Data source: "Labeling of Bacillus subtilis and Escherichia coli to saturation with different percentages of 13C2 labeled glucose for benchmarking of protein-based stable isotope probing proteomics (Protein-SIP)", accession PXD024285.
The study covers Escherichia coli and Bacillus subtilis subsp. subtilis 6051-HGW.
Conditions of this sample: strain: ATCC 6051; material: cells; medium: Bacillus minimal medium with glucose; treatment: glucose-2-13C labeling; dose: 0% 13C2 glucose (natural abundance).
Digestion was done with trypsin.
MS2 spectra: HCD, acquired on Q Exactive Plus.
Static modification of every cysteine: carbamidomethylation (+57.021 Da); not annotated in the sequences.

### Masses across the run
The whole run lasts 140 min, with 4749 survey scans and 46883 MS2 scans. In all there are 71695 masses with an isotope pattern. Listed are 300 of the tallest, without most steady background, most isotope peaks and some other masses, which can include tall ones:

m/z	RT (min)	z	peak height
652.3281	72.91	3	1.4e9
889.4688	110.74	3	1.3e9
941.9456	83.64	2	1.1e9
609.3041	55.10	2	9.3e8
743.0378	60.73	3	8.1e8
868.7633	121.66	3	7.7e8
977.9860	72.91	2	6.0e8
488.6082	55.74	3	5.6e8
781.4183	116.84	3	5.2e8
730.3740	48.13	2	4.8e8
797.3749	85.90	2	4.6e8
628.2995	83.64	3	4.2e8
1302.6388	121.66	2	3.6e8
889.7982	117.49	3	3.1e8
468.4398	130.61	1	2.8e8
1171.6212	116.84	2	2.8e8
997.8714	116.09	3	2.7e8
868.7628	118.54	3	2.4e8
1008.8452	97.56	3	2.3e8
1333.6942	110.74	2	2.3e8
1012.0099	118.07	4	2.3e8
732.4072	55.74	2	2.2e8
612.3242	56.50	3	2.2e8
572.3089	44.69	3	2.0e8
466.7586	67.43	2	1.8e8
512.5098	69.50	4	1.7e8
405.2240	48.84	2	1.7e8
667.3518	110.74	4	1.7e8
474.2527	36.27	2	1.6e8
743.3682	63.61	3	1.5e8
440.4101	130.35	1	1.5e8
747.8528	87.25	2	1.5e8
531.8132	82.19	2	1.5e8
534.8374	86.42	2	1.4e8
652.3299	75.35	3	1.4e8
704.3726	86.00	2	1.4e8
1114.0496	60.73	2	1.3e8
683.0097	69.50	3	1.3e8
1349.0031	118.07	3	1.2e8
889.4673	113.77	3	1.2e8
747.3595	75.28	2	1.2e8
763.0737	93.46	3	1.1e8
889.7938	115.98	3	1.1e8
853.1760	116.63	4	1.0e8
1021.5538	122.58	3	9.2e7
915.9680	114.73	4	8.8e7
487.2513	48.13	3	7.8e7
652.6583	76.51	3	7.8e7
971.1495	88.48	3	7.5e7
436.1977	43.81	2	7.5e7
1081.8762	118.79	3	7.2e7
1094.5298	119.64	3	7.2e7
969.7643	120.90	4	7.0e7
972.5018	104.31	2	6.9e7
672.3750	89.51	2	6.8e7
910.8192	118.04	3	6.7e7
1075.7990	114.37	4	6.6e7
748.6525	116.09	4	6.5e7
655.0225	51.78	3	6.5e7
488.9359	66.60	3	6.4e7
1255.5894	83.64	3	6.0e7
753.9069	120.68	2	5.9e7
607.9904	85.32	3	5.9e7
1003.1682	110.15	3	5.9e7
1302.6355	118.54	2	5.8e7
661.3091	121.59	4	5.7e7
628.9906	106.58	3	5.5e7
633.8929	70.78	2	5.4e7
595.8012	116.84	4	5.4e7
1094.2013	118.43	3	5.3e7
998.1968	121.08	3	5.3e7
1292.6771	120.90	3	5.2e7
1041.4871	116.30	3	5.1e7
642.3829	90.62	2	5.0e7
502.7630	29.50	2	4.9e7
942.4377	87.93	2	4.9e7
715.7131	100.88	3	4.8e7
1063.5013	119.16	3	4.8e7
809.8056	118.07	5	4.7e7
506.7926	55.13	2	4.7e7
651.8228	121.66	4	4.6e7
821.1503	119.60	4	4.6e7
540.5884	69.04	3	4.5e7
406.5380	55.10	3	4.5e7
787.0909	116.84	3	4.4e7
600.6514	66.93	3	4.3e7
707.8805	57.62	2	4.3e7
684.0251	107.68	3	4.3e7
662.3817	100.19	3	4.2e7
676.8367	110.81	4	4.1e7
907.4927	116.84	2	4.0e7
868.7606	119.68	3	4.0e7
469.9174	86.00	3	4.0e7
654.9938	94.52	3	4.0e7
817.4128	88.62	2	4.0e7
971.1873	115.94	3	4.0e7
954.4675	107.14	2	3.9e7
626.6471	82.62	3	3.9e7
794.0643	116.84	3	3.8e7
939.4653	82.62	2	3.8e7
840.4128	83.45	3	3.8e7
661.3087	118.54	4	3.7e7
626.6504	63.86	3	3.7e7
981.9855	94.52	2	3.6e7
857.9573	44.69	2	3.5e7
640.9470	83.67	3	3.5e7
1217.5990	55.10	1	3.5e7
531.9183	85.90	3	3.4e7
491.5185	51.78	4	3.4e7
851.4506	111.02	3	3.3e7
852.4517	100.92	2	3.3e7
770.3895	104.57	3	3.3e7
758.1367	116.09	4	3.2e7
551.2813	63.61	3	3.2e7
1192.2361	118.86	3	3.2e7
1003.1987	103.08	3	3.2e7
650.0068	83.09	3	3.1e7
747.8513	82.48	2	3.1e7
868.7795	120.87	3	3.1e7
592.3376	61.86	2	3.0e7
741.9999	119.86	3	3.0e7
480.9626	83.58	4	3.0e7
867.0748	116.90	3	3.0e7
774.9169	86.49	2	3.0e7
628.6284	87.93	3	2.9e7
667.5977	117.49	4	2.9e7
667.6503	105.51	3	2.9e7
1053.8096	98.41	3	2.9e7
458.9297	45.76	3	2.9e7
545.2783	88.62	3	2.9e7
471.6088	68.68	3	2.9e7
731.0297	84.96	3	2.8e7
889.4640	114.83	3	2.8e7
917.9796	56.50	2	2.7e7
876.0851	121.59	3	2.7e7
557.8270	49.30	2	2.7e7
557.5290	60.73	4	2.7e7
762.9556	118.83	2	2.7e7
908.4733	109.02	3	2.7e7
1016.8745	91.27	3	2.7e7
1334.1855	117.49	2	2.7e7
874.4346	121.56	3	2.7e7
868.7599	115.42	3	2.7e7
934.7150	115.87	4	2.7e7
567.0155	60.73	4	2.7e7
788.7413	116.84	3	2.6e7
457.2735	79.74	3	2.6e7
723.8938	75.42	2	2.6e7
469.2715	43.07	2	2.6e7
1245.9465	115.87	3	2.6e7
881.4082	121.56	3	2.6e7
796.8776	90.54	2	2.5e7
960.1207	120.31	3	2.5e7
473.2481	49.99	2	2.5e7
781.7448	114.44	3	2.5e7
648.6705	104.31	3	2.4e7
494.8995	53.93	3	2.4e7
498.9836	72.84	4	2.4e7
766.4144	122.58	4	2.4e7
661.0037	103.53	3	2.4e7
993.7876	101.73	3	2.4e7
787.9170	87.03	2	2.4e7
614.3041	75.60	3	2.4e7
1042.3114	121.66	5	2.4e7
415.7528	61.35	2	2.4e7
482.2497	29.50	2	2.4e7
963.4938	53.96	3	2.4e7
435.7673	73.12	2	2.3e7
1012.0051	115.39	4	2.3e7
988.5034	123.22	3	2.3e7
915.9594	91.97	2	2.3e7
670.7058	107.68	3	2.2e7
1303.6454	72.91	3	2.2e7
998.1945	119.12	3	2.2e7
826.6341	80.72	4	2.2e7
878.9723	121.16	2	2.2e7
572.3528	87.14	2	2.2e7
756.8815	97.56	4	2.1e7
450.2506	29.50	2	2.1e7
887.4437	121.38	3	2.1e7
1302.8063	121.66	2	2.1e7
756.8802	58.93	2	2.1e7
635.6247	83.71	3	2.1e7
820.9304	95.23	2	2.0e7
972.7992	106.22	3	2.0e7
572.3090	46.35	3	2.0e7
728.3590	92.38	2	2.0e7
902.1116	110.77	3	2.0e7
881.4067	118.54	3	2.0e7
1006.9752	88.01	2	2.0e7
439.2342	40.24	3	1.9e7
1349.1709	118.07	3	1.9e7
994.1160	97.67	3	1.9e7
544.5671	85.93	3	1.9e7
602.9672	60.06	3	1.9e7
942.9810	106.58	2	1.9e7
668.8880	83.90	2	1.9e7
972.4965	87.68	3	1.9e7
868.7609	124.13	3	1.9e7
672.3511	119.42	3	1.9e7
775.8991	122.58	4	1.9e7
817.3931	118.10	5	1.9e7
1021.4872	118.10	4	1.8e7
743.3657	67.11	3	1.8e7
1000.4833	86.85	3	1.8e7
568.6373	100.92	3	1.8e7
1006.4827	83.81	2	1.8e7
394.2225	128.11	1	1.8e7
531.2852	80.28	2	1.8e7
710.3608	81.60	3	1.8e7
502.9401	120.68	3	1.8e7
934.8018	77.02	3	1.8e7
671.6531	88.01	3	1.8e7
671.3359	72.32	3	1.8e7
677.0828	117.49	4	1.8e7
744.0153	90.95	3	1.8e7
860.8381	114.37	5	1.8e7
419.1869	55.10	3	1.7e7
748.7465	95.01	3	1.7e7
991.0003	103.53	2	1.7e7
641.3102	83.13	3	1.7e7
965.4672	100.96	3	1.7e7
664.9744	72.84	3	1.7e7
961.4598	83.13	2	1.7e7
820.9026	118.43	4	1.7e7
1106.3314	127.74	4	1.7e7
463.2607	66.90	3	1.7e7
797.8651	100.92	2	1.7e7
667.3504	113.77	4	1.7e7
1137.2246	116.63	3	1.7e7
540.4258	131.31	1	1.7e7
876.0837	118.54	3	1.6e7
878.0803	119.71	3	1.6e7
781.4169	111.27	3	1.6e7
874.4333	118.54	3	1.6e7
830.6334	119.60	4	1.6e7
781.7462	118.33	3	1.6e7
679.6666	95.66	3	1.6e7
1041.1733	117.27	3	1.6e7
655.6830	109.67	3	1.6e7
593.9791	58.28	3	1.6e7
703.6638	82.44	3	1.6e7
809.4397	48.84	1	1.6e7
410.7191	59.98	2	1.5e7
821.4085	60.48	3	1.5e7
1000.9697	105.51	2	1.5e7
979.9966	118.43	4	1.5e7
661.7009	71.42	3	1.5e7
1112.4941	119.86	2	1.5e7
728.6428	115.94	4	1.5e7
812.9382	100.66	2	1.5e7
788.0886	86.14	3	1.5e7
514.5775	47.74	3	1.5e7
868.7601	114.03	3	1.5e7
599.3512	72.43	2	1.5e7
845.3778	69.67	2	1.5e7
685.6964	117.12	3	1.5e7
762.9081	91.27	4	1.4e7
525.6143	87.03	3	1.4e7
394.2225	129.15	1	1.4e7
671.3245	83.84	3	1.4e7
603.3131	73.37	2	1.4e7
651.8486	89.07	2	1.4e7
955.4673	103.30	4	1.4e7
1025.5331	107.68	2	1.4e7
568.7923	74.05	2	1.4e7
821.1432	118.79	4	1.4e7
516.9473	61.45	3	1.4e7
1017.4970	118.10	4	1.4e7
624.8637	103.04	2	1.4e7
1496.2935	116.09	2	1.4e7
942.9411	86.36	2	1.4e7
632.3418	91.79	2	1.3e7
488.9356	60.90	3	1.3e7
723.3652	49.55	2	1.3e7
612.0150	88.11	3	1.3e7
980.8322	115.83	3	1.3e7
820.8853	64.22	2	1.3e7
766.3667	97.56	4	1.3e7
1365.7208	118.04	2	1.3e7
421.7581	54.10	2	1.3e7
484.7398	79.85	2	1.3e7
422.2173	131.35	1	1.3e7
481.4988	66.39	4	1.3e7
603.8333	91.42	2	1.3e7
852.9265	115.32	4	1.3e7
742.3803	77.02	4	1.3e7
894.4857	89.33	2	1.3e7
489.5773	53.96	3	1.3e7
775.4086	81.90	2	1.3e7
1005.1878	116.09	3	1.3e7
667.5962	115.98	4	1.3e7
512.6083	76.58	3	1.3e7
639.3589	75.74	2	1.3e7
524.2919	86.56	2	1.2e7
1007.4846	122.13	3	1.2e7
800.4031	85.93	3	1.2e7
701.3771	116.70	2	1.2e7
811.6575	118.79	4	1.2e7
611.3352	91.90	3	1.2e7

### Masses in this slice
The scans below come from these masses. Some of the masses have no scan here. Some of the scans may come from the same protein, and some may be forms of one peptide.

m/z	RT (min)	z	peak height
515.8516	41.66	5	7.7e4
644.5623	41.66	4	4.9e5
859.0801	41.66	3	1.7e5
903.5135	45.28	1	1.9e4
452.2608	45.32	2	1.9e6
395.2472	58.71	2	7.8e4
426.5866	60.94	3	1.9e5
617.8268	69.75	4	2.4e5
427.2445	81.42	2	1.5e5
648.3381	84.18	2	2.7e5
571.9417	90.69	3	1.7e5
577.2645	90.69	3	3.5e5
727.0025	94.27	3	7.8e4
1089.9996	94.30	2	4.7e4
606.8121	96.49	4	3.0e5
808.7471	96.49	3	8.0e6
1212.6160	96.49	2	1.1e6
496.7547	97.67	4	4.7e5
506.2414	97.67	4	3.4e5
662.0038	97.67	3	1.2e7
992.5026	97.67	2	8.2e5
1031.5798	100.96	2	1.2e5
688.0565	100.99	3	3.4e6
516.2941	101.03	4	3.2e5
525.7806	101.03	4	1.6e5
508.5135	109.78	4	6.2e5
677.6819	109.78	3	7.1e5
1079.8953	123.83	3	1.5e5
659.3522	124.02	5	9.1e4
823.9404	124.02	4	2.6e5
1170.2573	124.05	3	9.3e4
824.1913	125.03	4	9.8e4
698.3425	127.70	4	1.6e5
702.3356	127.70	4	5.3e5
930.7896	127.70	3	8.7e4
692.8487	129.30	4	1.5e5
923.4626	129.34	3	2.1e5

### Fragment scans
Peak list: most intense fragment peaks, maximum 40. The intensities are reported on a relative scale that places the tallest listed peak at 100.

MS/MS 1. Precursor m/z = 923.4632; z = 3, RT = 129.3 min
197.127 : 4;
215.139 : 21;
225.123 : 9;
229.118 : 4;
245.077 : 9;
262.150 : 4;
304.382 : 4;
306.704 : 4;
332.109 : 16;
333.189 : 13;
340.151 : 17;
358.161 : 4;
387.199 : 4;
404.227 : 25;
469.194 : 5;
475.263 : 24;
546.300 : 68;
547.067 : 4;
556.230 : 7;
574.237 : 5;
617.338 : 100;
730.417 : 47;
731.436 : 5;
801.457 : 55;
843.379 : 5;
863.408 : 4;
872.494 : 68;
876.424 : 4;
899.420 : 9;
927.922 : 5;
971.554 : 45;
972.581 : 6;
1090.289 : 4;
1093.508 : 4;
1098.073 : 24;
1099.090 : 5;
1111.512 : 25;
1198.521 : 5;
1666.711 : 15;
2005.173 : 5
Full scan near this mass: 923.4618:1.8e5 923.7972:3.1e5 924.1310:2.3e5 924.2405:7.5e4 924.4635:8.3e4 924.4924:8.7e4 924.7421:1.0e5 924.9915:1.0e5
Assigned peaks:
mz,ion
215.139,a2
225.123,b2-H2O
229.118,internal LD
245.077,internal DE
262.150,y2
332.109,internal DES
333.189,y3
340.151,b3-H2O
358.161,b3
387.199,y4-NH3
404.227,y4
469.194,b4-H2O
475.263,y5
546.300,y6
556.230,b5-H2O
574.237,b5
617.338,y7
730.417,y8
801.457,y9
872.494,y10
899.420,b16 2+
971.554,y11
1098.073,y22 2+
1666.711,b15-H2O
Match: ELDESPDGIHTFLDDIVAALAAAAASR (90%)
Source protein: Uncharacterized protein YpjQ (ypjQ, P54173)

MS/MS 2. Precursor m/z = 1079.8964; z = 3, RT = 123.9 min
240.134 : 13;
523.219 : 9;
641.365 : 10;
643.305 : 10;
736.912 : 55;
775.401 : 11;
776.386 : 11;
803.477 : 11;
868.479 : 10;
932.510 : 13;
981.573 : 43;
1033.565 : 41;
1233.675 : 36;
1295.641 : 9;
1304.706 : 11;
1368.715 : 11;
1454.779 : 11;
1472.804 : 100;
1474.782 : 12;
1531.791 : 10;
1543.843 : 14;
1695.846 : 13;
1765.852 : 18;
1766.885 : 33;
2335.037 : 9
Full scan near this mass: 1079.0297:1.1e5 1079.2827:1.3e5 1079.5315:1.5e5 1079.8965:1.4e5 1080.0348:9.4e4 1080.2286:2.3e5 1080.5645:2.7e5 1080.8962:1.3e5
Assigned peaks:
mz,ion
240.134,internal APA
641.365,b7
736.912,y14 2+
803.477,y7
868.479,b9
932.510,y8
981.573,b10
1033.565,y9
1233.675,y11
1304.706,y12
1368.715,b15
1454.779,y14-H2O
1472.804,y14
1531.791,b16
1543.843,y15
1765.852,b18
Match: KGGGEIVNLLGN[+0.9840]GSAYYAPAASLTEMVEAILK (80%)
Source protein: Malate dehydrogenase (mdh, P49814), if the peptide is right

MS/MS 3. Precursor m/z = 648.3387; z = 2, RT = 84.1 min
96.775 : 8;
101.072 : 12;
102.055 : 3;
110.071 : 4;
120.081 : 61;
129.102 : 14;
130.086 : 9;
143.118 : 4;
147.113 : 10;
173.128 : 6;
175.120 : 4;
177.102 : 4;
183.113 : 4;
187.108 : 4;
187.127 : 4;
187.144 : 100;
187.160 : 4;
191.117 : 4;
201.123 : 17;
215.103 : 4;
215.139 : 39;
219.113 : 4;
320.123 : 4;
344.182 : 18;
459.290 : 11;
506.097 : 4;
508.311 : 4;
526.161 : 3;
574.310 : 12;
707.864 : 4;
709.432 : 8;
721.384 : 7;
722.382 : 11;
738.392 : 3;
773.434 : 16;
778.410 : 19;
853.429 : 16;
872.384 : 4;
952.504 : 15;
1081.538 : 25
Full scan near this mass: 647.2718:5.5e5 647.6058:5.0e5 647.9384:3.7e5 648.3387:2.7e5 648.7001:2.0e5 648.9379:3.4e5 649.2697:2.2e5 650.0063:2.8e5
Assigned peaks:
mz,ion
102.055,imm(E)
120.081,imm(F)
129.102,y1-H2O
130.086,y1-NH3
147.113,y1
187.108,internal VD-CO
187.144,a2
215.103,internal VD
215.139,b2
344.182,b3
508.311,y4
721.384,y6-NH3
853.429,y7
952.504,y8
1081.538,y9
Match: TLEVDTETLFK (99%)
Source protein: Uncharacterized protein (O52952)

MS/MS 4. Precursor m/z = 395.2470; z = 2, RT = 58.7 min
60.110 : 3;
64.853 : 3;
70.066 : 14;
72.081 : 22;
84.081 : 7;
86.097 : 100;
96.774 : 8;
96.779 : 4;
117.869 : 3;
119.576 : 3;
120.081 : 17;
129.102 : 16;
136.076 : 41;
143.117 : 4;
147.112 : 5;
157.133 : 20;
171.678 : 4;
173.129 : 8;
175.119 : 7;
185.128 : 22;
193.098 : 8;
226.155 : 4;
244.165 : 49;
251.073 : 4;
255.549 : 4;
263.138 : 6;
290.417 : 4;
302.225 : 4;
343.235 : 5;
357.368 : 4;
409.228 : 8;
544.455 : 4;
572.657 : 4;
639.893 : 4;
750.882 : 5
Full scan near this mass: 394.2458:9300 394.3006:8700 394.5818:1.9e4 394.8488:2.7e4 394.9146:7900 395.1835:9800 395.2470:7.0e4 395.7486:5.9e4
Assigned peaks:
mz,ion
70.066,imm(P)
72.081,imm(V)
84.081,imm(K-NH3)
86.097,imm(L/I)
129.102,y1-H2O
136.076,imm(Y)
147.112,y1
157.133,a2
185.128,b2
226.155,y2-H2O
244.165,y2
263.138,internal VY
343.235,y3
Match: LAVYVPK (85%)
Source protein: GTP cyclohydrolase 1 type 2 homolog (yqfO, P54472)

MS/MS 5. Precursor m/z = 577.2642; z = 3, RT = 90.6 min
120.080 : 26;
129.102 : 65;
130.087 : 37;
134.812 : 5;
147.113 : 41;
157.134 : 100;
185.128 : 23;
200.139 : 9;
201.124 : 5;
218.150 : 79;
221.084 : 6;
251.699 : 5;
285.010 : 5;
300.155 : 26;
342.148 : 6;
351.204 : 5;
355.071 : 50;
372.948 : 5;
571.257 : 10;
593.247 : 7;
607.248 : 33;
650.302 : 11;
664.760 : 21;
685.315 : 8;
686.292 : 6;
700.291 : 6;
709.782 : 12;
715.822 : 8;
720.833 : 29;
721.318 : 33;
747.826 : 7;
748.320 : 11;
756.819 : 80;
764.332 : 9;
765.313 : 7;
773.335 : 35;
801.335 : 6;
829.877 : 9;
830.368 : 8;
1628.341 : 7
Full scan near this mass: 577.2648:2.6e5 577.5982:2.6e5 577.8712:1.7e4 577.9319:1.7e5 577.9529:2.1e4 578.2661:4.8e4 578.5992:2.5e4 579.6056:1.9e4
Assigned peaks:
mz,ion
120.080,imm(F)
129.102,y1-H2O
130.087,y1-NH3
147.113,y1
157.134,a2
185.128,b2
200.139,y2-H2O
201.124,y2-NH3
218.150,y2
300.155,b3
571.257,parent-H2O 3+
650.302,y12 2+
715.822,y13 2+
764.332,y14-H2O 2+
773.335,y14 2+
829.877,y15 2+
Match: ALDMLEASPVQGFDAK with a calcium ion in place of two protons (+37.947 Da); the site is not settled (40%)
Source protein: Malate dehydrogenase (mdh, P49814), if the peptide is right

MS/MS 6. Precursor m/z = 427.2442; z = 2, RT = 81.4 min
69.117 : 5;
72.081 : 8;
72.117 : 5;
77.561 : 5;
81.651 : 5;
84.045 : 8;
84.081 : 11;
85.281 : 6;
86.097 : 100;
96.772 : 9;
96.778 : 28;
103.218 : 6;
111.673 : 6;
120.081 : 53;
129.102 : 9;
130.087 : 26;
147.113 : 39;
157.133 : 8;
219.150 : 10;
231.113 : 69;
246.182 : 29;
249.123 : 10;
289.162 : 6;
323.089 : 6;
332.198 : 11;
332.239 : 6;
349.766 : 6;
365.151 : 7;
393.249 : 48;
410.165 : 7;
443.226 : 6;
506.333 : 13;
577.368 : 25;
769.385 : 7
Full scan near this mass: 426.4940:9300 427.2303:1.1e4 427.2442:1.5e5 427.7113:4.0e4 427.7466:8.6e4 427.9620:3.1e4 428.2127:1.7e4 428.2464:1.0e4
Assigned peaks:
mz,ion
72.081,imm(V)
84.045,imm(E-H2O)
84.081,imm(K-NH3)
86.097,imm(L/I)
120.081,imm(F)
129.102,y1-H2O
130.087,y1-NH3
147.113,y1
246.182,y2
249.123,a2
332.198,internal FAL
393.249,y3
443.226,b4-H2O
506.333,y4
577.368,y5
Match: EFALFVK (99%)
Source protein: GTP cyclohydrolase 1 type 2 homolog (yqfO, P54472)

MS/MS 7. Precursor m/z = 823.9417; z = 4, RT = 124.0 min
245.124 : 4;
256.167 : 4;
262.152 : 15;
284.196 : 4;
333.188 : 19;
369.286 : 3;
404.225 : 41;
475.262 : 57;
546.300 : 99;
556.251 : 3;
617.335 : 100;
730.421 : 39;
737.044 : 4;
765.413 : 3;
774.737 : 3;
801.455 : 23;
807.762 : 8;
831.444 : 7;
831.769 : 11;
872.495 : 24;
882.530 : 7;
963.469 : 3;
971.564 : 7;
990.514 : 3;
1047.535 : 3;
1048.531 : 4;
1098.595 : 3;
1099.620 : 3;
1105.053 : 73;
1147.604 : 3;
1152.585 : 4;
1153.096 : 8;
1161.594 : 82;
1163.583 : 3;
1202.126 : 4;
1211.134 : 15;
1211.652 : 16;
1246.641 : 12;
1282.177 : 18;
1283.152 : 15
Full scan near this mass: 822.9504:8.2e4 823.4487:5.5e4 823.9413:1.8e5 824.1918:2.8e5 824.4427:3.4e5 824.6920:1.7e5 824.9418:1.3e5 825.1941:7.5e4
Compared with scan 1, the neutral mass is about 524.37 Da heavier. The peaks in common include that scan's y4, y5, y6, y7, y8, y9, y10 and y11. Moved by the same mass, divided by the ion's charge: that scan's b3 to 882.530 (b8 here), b5 to 1098.595 (b10 here), b16 2+ to 1161.594 (b21 2+ here).
Assigned peaks:
mz,ion
245.124,y2-NH3
256.167,internal AAL
262.152,y2
284.196,b3
333.188,y3
404.225,y4
475.262,y5
546.300,y6
617.335,y7
730.421,y8
737.044,b20 3+
774.737,b21 3+
801.455,y9
807.762,b22 3+
831.444,b23 3+
872.495,y10
882.530,b8
971.564,y11
1047.535,b19 2+
1098.595,b10
1105.053,b20 2+
1152.585,b21-H2O 2+
1153.096,b21-NH3 2+
1161.594,b21 2+
1202.126,b22-H2O 2+
1211.134,b22 2+
1246.641,b23 2+
1282.177,b24 2+
Match: IGIIKELDESPDGIHTFLDDIVAALAAAAASR (90%)
Source protein: Uncharacterized protein YpjQ (ypjQ, P54173)

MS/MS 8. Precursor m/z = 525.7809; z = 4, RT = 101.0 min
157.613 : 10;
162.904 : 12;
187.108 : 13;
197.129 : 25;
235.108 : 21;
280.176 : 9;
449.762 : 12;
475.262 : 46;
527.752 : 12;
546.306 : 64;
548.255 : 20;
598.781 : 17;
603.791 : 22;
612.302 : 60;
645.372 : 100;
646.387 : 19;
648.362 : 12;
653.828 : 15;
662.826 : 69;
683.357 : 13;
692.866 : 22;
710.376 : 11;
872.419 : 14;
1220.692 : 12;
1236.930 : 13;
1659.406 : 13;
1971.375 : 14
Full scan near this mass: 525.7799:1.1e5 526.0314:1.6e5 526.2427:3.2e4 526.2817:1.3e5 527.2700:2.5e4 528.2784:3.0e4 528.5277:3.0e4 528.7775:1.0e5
Assigned peaks:
mz,ion
475.262,b4-H2O
546.306,b5-H2O
603.791,y11-NH3 2+
612.302,y11 2+
645.372,b6-H2O
653.828,y12-H2O 2+
662.826,y12 2+
692.866,b13 2+
Match: EIIHAVLTGLALDQLAEQK with a calcium ion in place of two protons (+37.947 Da); the site is not settled (40%)
Source protein: Uncharacterized protein YpjQ (ypjQ, P54173), if the peptide is right

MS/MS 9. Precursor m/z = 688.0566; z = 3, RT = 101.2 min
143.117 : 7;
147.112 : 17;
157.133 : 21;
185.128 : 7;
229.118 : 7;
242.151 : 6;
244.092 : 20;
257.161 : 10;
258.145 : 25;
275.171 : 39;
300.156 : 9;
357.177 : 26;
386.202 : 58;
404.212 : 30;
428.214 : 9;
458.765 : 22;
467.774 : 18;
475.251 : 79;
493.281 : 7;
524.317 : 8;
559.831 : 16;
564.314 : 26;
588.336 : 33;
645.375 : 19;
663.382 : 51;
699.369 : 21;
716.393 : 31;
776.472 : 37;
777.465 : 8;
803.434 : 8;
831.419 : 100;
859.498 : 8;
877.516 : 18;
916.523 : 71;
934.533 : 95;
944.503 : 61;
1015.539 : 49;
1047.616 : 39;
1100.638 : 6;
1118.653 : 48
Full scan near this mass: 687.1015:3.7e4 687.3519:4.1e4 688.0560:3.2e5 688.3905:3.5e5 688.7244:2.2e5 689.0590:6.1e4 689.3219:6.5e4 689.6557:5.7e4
Assigned peaks:
mz,ion
147.112,y1
157.133,internal LA-CO
185.128,internal LA
229.118,internal LD
242.151,internal QL
244.092,internal DQ
257.161,y2-H2O
258.145,y2-NH3
275.171,y2
300.156,internal ALD
357.177,internal LDQ
386.202,y3-H2O
404.212,y3
428.214,internal ALDQ
458.765,b9-H2O 2+
467.774,b9 2+
475.251,y4
493.281,b4
524.317,b10 2+
559.831,b11 2+
564.314,b5
588.336,y5
645.375,b6-H2O
663.382,b6
699.369,y6-NH3
716.393,y6
776.472,b7
831.419,y7
859.498,b8-H2O
877.516,b8
916.523,b9-H2O
934.533,b9
944.503,y8
1015.539,y9
1047.616,b10
1100.638,b11-H2O
1118.653,b11
Match: EIIHAVLTGLALDQLAEQK (99%)
Source protein: Uncharacterized protein YpjQ (ypjQ, P54173)

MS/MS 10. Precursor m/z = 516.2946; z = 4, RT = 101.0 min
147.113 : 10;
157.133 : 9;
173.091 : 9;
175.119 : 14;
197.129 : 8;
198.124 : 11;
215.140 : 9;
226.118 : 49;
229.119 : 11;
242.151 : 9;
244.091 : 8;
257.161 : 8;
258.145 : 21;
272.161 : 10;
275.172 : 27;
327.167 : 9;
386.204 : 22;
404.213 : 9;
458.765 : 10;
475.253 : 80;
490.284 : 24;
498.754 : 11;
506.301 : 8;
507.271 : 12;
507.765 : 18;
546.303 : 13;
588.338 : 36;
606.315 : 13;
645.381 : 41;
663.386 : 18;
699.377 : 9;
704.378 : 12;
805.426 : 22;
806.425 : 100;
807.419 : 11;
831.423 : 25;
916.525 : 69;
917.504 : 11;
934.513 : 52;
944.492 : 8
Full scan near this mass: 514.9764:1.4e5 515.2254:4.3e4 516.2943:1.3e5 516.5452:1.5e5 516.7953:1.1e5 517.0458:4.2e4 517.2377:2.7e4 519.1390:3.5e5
Same neutral mass as scan 9, at another charge and at about the same time. Shared peaks include scan 9's b6, y1, y2, y3, y4, y5, y7 and y8.
Assigned peaks:
mz,ion
147.113,y1
215.140,a2
229.119,internal LD
242.151,internal QL
244.091,internal DQ
257.161,y2-H2O
258.145,y2-NH3
272.161,internal LTG
275.172,y2
386.204,y3-H2O
404.213,y3
458.765,b9-H2O 2+
475.253,y4
546.303,b5-H2O
588.338,y5
645.381,b6-H2O
663.386,b6
699.377,y6-NH3
831.423,y7
916.525,b9-H2O
944.492,y8
Match: EIIHAVLTGLALDQLAEQK (90%)
Source protein: Uncharacterized protein YpjQ (ypjQ, P54173)

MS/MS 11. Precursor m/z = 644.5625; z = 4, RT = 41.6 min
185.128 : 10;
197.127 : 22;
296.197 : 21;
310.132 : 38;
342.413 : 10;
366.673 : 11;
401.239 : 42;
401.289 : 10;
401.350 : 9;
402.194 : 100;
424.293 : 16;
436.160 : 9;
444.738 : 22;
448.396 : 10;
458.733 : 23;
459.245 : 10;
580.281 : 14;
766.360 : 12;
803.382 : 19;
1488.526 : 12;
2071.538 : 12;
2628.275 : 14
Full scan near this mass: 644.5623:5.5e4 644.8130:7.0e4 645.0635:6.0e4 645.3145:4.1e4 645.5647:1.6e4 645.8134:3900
Assigned peaks:
mz,ion
185.128,b2
197.127,internal PV
296.197,internal PVV
401.239,y4
402.194,b7 2+
424.293,internal KPVV
458.733,b8 2+
580.281,b10 2+
766.360,y13 2+
803.382,b7
Match: IAHTHQDLQDEEKEQDEKPVVS (90%)
Source protein: Uncharacterized protein YpjQ (ypjQ, P54173)

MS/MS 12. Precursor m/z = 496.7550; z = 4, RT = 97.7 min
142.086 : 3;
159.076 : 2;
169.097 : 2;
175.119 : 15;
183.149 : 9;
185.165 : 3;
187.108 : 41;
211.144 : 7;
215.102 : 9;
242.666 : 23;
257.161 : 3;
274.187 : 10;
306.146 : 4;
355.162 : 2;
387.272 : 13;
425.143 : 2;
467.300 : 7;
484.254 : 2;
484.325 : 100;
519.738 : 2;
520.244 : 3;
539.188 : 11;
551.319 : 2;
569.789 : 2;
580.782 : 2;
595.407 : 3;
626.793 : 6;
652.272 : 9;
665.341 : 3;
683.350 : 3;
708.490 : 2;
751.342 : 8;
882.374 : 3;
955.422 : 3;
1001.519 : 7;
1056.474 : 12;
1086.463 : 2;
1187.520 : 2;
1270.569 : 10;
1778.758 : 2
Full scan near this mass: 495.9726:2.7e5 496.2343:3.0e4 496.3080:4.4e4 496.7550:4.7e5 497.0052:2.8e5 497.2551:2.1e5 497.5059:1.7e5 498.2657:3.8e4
Assigned peaks:
mz,ion
159.076,internal TG
175.119,y1
183.149,internal PL-CO
187.108,a2
211.144,internal PL
215.102,b2
242.666,y4 2+
257.161,y2-NH3
274.187,y2
306.146,internal TGF
355.162,b4-H2O
387.272,y3
425.143,internal HGDD
467.300,y4-NH3
484.325,y4
520.244,b5
569.789,y10 2+
683.350,y13 2+
1001.519,y9
1270.569,b13
Match: DVTGFVLGGHGDDMVPLVR (99%)
Source protein: Malate dehydrogenase (mdh, P49814)

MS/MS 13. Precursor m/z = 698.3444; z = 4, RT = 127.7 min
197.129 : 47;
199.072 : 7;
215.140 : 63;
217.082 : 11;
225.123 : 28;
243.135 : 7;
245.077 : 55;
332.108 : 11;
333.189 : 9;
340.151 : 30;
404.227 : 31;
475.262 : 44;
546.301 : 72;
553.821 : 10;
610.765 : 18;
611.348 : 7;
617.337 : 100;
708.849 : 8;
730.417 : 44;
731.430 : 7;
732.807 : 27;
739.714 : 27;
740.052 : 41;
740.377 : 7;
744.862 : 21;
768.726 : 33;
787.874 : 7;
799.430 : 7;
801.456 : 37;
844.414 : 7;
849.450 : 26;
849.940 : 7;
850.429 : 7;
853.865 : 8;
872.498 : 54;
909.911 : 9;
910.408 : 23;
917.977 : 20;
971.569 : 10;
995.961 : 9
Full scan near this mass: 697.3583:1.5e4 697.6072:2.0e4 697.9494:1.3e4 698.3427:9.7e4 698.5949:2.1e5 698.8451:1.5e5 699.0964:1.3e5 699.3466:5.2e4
Relative to scan 1, this peptide measures about 21.98 Da heavier. The peaks in common include that scan's y4, y5, y6, y7, y8, y9, y10 and y11. Shifted by that mass, divided by the ion's charge: scan 1's b16 2+ to 910.408.
Assigned peaks:
mz,ion
199.072,internal ES-H2O
215.140,a2
217.082,internal ES
225.123,b2-H2O
243.135,b2
245.077,internal DE
332.108,internal DES
333.189,y3
340.151,b3-H2O
404.227,y4
475.262,y5
546.301,y6
617.337,y7
730.417,y8
739.714,y22 3+
740.052,y22 3+ iso1
768.726,y23 3+
801.456,y9
849.450,y17 2+
853.865,b15 2+
872.498,y10
910.408,b16 2+
917.977,y18 2+
971.569,y11
Match: ELDESPDGIHTFLDDIVAALAAAAASR plus a sodium ion in place of a proton (+21.982 Da), site not determined (90%)
Source protein: Uncharacterized protein YpjQ (ypjQ, P54173)

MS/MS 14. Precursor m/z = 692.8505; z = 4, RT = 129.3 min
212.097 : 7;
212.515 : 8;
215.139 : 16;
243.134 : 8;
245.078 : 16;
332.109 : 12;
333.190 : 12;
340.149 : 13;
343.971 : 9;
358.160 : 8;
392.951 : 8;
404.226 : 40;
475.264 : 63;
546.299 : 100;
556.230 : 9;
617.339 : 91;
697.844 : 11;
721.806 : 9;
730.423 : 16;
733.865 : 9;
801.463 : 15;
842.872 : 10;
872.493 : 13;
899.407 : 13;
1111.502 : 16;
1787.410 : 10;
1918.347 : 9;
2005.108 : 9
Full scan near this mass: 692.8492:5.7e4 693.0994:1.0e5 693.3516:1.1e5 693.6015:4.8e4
The same neutral mass as scan 1, at another charge and at about the same time. Shared peaks include scan 1's y3, y4, y5, y6, y7, y8, y9 and y10.
Assigned peaks:
mz,ion
215.139,a2
243.134,b2
245.078,internal DE
332.109,internal DES
333.190,y3
340.149,b3-H2O
358.160,b3
404.226,y4
475.264,y5
546.299,y6
556.230,b5-H2O
617.339,y7
730.423,y8
801.463,y9
842.872,b15 2+
872.493,y10
899.407,b16 2+
Match: ELDESPDGIHTFLDDIVAALAAAAASR (90%)
Source protein: Uncharacterized protein YpjQ (ypjQ, P54173)

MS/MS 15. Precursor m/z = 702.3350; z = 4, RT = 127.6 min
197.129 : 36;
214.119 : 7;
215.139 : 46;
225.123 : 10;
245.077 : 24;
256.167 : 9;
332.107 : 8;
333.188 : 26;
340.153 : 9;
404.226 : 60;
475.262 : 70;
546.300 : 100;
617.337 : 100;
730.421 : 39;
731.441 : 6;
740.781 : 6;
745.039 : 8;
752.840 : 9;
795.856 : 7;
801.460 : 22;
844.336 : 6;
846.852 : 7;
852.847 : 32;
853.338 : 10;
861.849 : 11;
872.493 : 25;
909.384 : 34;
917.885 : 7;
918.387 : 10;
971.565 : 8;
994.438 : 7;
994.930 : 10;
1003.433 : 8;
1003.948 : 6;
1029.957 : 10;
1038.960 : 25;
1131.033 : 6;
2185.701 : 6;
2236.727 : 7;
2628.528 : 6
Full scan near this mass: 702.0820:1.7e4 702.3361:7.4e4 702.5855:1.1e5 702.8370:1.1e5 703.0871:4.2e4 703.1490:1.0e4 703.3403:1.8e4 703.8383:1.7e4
Assigned peaks:
mz,ion
214.119,internal AAA
215.139,a2
225.123,b2-H2O
256.167,internal AAL
333.188,y3
404.226,y4
475.262,y5
546.300,y6
617.337,y7
730.421,y8
801.460,y9
852.847,b15-H2O 2+
861.849,b15 2+
872.493,y10
909.384,b16-H2O 2+
918.387,b16 2+
971.565,y11
994.438,b18-H2O 2+
1003.433,b18 2+
1029.957,b19-H2O 2+
1038.960,b19 2+
Match: ELDESPDGIHTFLDDIVAALAAAAASR and a calcium ion in place of two protons (+37.947 Da), position not fixed by the fragments (40%)
Source protein: Uncharacterized protein YpjQ (ypjQ, P54173), if the peptide is right

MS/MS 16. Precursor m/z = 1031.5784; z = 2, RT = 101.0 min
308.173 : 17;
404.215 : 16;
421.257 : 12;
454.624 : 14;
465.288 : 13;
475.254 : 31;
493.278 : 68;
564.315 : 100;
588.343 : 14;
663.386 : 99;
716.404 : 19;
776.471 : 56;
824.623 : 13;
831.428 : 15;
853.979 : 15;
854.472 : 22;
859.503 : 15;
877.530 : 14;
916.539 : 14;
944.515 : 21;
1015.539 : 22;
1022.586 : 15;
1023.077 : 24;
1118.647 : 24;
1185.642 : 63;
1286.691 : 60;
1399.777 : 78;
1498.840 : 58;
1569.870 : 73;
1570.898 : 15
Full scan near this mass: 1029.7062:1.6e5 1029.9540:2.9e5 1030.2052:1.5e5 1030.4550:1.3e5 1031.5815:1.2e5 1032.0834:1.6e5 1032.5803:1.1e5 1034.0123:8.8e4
Same neutral mass as scan 9, at another charge and at about the same time. Recurring here: that scan's b11, y3, y4, y5, y6, y7, y8 and y9.
Assigned peaks:
mz,ion
308.173,internal HAV
404.215,y3
421.257,internal IHAV
475.254,y4
493.278,b4
564.315,b5
588.343,y5
663.386,b6
716.404,y6
776.471,b7
831.428,y7
853.979,y16 2+
859.503,b8-H2O
877.530,b8
916.539,b9-H2O
944.515,y8
1015.539,y9
1022.586,parent-H2O 2+
1023.077,parent-NH3 2+
1118.647,b11
1185.642,y11
1286.691,y12
1399.777,y13
1498.840,y14
1569.870,y15
1570.898,b15-NH3
Match: EIIHAVLTGLALDQLAEQK (99%)
Source protein: Uncharacterized protein YpjQ (ypjQ, P54173)

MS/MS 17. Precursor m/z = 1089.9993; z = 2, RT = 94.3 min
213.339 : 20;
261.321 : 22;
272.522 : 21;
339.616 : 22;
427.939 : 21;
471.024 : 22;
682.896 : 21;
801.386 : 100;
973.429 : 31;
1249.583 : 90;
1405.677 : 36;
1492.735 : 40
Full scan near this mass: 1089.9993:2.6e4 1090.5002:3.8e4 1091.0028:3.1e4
Assigned peaks:
mz,ion
801.386,y6
973.429,y8
1249.583,y10
1405.677,y12
1492.735,y13
Match: NENTDLSGVYIGDPVWEDR (90%)
Source protein: Uncharacterized protein (O52952)

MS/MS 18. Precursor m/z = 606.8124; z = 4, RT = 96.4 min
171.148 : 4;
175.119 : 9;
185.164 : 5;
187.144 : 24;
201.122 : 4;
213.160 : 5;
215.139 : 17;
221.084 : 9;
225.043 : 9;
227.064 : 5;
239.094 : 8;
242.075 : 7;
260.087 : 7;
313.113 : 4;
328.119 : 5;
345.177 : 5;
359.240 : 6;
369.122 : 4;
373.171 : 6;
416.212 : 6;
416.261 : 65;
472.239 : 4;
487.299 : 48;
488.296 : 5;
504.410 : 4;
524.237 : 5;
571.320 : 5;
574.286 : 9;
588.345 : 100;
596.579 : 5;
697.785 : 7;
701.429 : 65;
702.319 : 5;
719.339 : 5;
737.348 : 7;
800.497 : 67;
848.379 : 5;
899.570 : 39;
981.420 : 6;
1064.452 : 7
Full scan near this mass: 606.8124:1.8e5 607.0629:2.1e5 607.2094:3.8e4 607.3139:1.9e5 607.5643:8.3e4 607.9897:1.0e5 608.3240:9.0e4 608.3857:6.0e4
Assigned peaks:
mz,ion
175.119,y1
185.164,internal IV-CO
187.144,a2
213.160,internal IV
215.139,b2
242.075,internal GSD-H2O
260.087,internal GSD
359.240,y3
373.171,internal GSDI
416.261,y4
487.299,y5
571.320,y6-NH3
574.286,b6
588.345,y6
701.429,y7
719.339,b7-H2O
737.348,b7
800.497,y8
848.379,b8-H2O
899.570,y9
981.420,b9
1064.452,b10-H2O
Match: ITGTSNYEDTAGSDIVVITAGIAR (99%)
Source protein: Malate dehydrogenase (mdh, P49814)

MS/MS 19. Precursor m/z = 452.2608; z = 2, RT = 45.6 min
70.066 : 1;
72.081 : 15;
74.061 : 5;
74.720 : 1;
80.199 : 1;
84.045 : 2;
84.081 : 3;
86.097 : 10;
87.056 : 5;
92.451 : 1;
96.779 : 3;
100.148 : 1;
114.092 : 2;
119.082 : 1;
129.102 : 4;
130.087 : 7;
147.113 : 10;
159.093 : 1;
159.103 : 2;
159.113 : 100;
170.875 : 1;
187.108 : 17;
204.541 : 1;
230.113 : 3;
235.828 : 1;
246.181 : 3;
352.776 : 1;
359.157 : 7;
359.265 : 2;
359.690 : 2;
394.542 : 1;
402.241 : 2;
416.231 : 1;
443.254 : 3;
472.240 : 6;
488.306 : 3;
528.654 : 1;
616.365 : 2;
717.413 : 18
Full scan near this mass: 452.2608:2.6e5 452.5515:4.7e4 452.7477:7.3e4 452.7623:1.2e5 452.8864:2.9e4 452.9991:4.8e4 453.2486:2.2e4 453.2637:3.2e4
Assigned peaks:
mz,ion
72.081,imm(V)
74.061,imm(T)
84.045,imm(E-H2O)
84.081,imm(K-NH3)
86.097,imm(L/I)
129.102,y1-H2O
130.087,y1-NH3
147.113,y1
159.113,a2
187.108,b2
230.113,internal TQ
246.181,y2
359.157,internal TQE
359.265,y3
443.254,parent-H2O 2+
472.240,internal TQEI
488.306,y4
616.365,y5
717.413,y6
Match: SVTQEIVK (99%)
Source protein: Malate dehydrogenase (mdh, P49814)

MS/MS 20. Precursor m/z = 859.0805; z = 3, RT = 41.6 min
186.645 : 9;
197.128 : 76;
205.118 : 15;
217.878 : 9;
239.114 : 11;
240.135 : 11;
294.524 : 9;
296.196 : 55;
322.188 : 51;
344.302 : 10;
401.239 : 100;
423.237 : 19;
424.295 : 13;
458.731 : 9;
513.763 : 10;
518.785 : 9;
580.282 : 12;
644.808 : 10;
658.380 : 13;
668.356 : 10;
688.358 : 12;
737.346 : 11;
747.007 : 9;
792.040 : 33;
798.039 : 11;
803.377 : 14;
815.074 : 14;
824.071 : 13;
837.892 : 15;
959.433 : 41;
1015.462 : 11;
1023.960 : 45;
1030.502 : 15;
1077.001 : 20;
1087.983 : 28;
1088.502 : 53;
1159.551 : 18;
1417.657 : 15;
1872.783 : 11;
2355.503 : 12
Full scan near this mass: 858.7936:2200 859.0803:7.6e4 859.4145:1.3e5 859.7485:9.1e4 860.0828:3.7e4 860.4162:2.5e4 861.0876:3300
Same neutral mass as scan 11, at another charge and at about the same time. Shared peaks include that scan's b7, b8 2+, b10 2+ and y4.
Assigned peaks:
mz,ion
197.128,internal PV
205.118,y2
239.114,internal HT
296.196,internal PVV
322.188,b3
401.239,y4
423.237,b4
424.295,internal KPVV
458.731,b8 2+
513.763,b9-H2O 2+
580.282,b10 2+
644.808,b11 2+
658.380,y6
688.358,b6
803.377,b7
837.892,b14 2+
959.433,b16 2+
1023.960,b17 2+
1030.502,y9
1077.001,y18 2+
1087.983,b18 2+
1159.551,b10
1417.657,b12
Match: IAHTHQDLQDEEKEQDEKPVVS (99%)
Source protein: Uncharacterized protein YpjQ (ypjQ, P54173)

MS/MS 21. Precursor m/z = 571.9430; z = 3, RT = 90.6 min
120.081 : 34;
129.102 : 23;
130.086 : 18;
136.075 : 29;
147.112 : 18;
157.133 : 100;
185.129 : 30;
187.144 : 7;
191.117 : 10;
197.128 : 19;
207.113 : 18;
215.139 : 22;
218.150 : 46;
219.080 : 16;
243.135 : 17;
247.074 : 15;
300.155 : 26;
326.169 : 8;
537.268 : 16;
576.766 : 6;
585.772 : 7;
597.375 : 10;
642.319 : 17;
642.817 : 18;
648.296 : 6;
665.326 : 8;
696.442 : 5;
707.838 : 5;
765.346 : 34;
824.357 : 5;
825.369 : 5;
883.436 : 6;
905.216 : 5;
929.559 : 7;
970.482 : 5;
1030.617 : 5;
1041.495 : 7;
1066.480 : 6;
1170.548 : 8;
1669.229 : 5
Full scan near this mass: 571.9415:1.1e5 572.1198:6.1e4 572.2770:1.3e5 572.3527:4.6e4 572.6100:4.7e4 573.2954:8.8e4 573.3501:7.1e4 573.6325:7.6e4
Assigned peaks: none
Match: no confident match

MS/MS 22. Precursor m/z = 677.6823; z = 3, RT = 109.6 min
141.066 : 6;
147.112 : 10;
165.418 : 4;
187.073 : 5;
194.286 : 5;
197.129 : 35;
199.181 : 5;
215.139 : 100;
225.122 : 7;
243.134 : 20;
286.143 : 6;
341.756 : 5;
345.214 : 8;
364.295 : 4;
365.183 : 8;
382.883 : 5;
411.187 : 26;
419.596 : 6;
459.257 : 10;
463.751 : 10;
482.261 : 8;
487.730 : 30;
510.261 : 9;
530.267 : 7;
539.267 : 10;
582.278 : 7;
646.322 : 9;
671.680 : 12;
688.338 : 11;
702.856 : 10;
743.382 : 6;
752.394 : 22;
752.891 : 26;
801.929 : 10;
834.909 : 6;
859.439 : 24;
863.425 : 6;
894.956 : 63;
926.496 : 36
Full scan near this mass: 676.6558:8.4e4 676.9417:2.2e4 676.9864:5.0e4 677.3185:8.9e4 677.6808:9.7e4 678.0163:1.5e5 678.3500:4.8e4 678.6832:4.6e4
Assigned peaks:
mz,ion
147.112,y1
187.073,internal AD
215.139,a2
225.122,b2-H2O
243.134,b2
286.143,y5-NH3 2+
345.214,y3
411.187,b4-H2O
459.257,y4
463.751,y8 2+
510.261,b5-H2O
671.680,parent-H2O 3+
702.856,y12 2+
743.382,y13-H2O 2+
752.394,y13 2+
752.891,y13 2+ iso1
801.929,y14 2+
859.439,y15 2+
894.956,y16 2+
926.496,y8
Match: ELADVVLVDIPQLENPTK, carrying a calcium ion in place of two protons (+37.947 Da) at an undetermined site (90%)
Source protein: Malate dehydrogenase (mdh, P49814)

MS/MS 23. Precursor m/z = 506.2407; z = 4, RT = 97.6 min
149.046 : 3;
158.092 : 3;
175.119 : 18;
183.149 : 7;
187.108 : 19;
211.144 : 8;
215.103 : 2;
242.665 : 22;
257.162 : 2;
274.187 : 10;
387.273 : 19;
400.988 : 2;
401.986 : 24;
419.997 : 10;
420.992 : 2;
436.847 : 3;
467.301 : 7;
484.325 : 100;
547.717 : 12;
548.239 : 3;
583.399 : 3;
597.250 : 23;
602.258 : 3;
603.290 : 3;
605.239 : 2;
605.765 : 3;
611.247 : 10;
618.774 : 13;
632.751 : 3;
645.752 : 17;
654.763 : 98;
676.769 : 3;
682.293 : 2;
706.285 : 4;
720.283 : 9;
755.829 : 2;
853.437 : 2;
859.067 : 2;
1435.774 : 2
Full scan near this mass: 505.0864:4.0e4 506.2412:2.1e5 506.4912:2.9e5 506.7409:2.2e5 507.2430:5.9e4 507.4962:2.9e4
Assigned peaks:
mz,ion
158.092,y1-NH3
175.119,y1
183.149,internal PL-CO
187.108,a2
211.144,internal PL
215.103,b2
242.665,y4 2+
257.162,y2-NH3
274.187,y2
387.273,y3
467.301,y4-NH3
484.325,y4
583.399,y5
597.250,b12 2+
603.290,y17 3+
645.752,b13-H2O 2+
654.763,b13 2+
720.283,b14 2+
Match: DVTGFVLGGHGDDMVPLVR with a calcium ion in place of two protons (+37.947 Da) (unlocalised) (40%)
Source protein: Malate dehydrogenase (mdh, P49814), if the peptide is right

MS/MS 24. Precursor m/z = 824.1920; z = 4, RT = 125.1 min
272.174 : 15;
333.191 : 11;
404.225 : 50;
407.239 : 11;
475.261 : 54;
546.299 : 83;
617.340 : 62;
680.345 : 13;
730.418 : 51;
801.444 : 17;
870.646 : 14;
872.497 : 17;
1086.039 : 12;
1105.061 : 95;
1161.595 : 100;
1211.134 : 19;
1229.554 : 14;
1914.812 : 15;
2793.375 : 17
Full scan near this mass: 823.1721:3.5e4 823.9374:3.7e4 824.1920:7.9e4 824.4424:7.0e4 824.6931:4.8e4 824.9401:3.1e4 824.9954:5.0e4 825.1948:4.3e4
Assigned peaks:
mz,ion
333.191,y3
404.225,y4
475.261,y5
546.299,y6
617.340,y7
730.418,y8
801.444,y9
872.497,y10
1105.061,b20 2+
1161.595,b21 2+
1211.134,b22 2+
Match: IGIIKELDESPDGIHTFLDDIVAALAAAAASR with an M+1 precursor (90%)
Source protein: Uncharacterized protein YpjQ (ypjQ, P54173)

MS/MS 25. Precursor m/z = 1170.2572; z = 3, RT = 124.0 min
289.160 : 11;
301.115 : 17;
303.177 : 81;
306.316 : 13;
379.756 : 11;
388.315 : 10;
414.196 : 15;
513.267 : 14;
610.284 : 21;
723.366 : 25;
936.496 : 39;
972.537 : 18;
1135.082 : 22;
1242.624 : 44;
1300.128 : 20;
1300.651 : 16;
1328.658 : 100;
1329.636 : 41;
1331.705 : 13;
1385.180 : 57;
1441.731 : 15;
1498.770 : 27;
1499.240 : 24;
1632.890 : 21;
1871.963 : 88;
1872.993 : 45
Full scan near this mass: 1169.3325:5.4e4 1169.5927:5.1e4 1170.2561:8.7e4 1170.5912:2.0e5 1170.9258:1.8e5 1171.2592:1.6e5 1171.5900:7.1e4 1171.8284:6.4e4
Assigned peaks:
mz,ion
301.115,b4
303.177,y2
414.196,b5
513.267,b6
610.284,b7-NH3
723.366,b8-NH3
936.496,y17 2+
972.537,y8
1135.082,y20 2+
1242.624,y23 2+
1300.128,y24 2+
1328.658,y25 2+
1331.705,y11
1385.180,y26 2+
1441.731,y27 2+
1498.770,y28 2+
1632.890,y14
1871.963,y17
Match: GGGEIVNLLGN[+0.9840]GSAYYAPAASLTEMVEAILKDQR (90%)
Source protein: Malate dehydrogenase (mdh, P49814)

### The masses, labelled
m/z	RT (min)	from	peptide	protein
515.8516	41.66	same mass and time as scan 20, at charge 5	IAHTHQDLQDEEKEQDEKPVVS	ypjQ
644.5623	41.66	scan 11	IAHTHQDLQDEEKEQDEKPVVS	ypjQ
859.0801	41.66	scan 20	IAHTHQDLQDEEKEQDEKPVVS	ypjQ
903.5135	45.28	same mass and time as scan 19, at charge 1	SVTQEIVK	mdh
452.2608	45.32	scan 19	SVTQEIVK	mdh
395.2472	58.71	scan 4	LAVYVPK	yqfO
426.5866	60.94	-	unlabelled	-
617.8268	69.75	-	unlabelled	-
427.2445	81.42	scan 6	EFALFVK	yqfO
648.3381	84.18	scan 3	TLEVDTETLFK	Uncharacterized protein (O52952)
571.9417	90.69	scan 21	unlabelled	-
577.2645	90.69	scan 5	ALDMLEASPVQGFDAK with a calcium ion in place of two protons (+37.947 Da) (unlocalised) (only a guess)	mdh, if the peptide is right
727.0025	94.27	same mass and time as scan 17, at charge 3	NENTDLSGVYIGDPVWEDR	Uncharacterized protein (O52952)
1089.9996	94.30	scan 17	NENTDLSGVYIGDPVWEDR	Uncharacterized protein (O52952)
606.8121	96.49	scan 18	ITGTSNYEDTAGSDIVVITAGIAR	mdh
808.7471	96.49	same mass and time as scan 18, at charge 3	ITGTSNYEDTAGSDIVVITAGIAR	mdh
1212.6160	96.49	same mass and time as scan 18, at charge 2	ITGTSNYEDTAGSDIVVITAGIAR	mdh
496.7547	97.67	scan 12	DVTGFVLGGHGDDMVPLVR	mdh
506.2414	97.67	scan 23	DVTGFVLGGHGDDMVPLVR + a calcium ion in place of two protons (+37.947 Da) (site open) (only a guess)	mdh, if the peptide is right
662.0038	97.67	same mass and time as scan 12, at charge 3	DVTGFVLGGHGDDMVPLVR	mdh
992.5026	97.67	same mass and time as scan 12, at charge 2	DVTGFVLGGHGDDMVPLVR	mdh
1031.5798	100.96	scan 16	EIIHAVLTGLALDQLAEQK	ypjQ
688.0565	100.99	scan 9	EIIHAVLTGLALDQLAEQK	ypjQ
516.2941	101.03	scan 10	EIIHAVLTGLALDQLAEQK	ypjQ
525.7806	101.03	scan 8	EIIHAVLTGLALDQLAEQK plus a calcium ion in place of two protons (+37.947 Da), site not determined (only a guess)	ypjQ, if the peptide is right
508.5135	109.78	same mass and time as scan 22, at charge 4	ELADVVLVDIPQLENPTK with a calcium ion in place of two protons (+37.947 Da) (unlocalised)	mdh
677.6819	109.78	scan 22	ELADVVLVDIPQLENPTK, carrying a calcium ion in place of two protons (+37.947 Da) at an undetermined site	mdh
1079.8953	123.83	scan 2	KGGGEIVNLLGN[+0.9840]GSAYYAPAASLTEMVEAILK (uncertain)	mdh, if the peptide is right
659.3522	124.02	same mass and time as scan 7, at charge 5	IGIIKELDESPDGIHTFLDDIVAALAAAAASR	ypjQ
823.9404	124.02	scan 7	IGIIKELDESPDGIHTFLDDIVAALAAAAASR	ypjQ
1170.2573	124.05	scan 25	GGGEIVNLLGN[+0.9840]GSAYYAPAASLTEMVEAILKDQR	mdh
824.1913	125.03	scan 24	IGIIKELDESPDGIHTFLDDIVAALAAAAASR with an M+1 precursor	ypjQ
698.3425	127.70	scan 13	ELDESPDGIHTFLDDIVAALAAAAASR with a sodium ion in place of a proton (+21.982 Da); the site is not settled	ypjQ
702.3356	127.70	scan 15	ELDESPDGIHTFLDDIVAALAAAAASR plus a calcium ion in place of two protons (+37.947 Da), site not determined (only a guess)	ypjQ, if the peptide is right
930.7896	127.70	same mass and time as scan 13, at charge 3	ELDESPDGIHTFLDDIVAALAAAAASR plus a sodium ion in place of a proton (+21.982 Da), site not determined	ypjQ
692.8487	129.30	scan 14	ELDESPDGIHTFLDDIVAALAAAAASR	ypjQ
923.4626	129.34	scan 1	ELDESPDGIHTFLDDIVAALAAAAASR	ypjQ

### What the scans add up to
- Scans 1, 7, 9, 10, 11, 13, 14, 16, 20 and 24: 4 peptides of Uncharacterized protein YpjQ (ypjQ, P54173). These scans cover residues 59-77 and 124-177 of its 177 residues. Scans 8 and 15 may belong here too.
- Scans 3 and 17: 2 peptides of Uncharacterized protein (O52952). These scans cover residues 15-33 and 41-51 of its 122 residues.
- Scans 4 and 6: 2 peptides of GTP cyclohydrolase 1 type 2 homolog (yqfO, P54472). These scans cover residues 140-146 and 259-265 of its 373 residues.
- Scans 12, 18, 19, 22 and 25: 5 peptides of Malate dehydrogenase (mdh, P49814). These scans cover residues 28-45, 64-87, 106-113, 171-189 and 217-250 of its 312 residues. Scans 2, 5 and 23 may belong here too.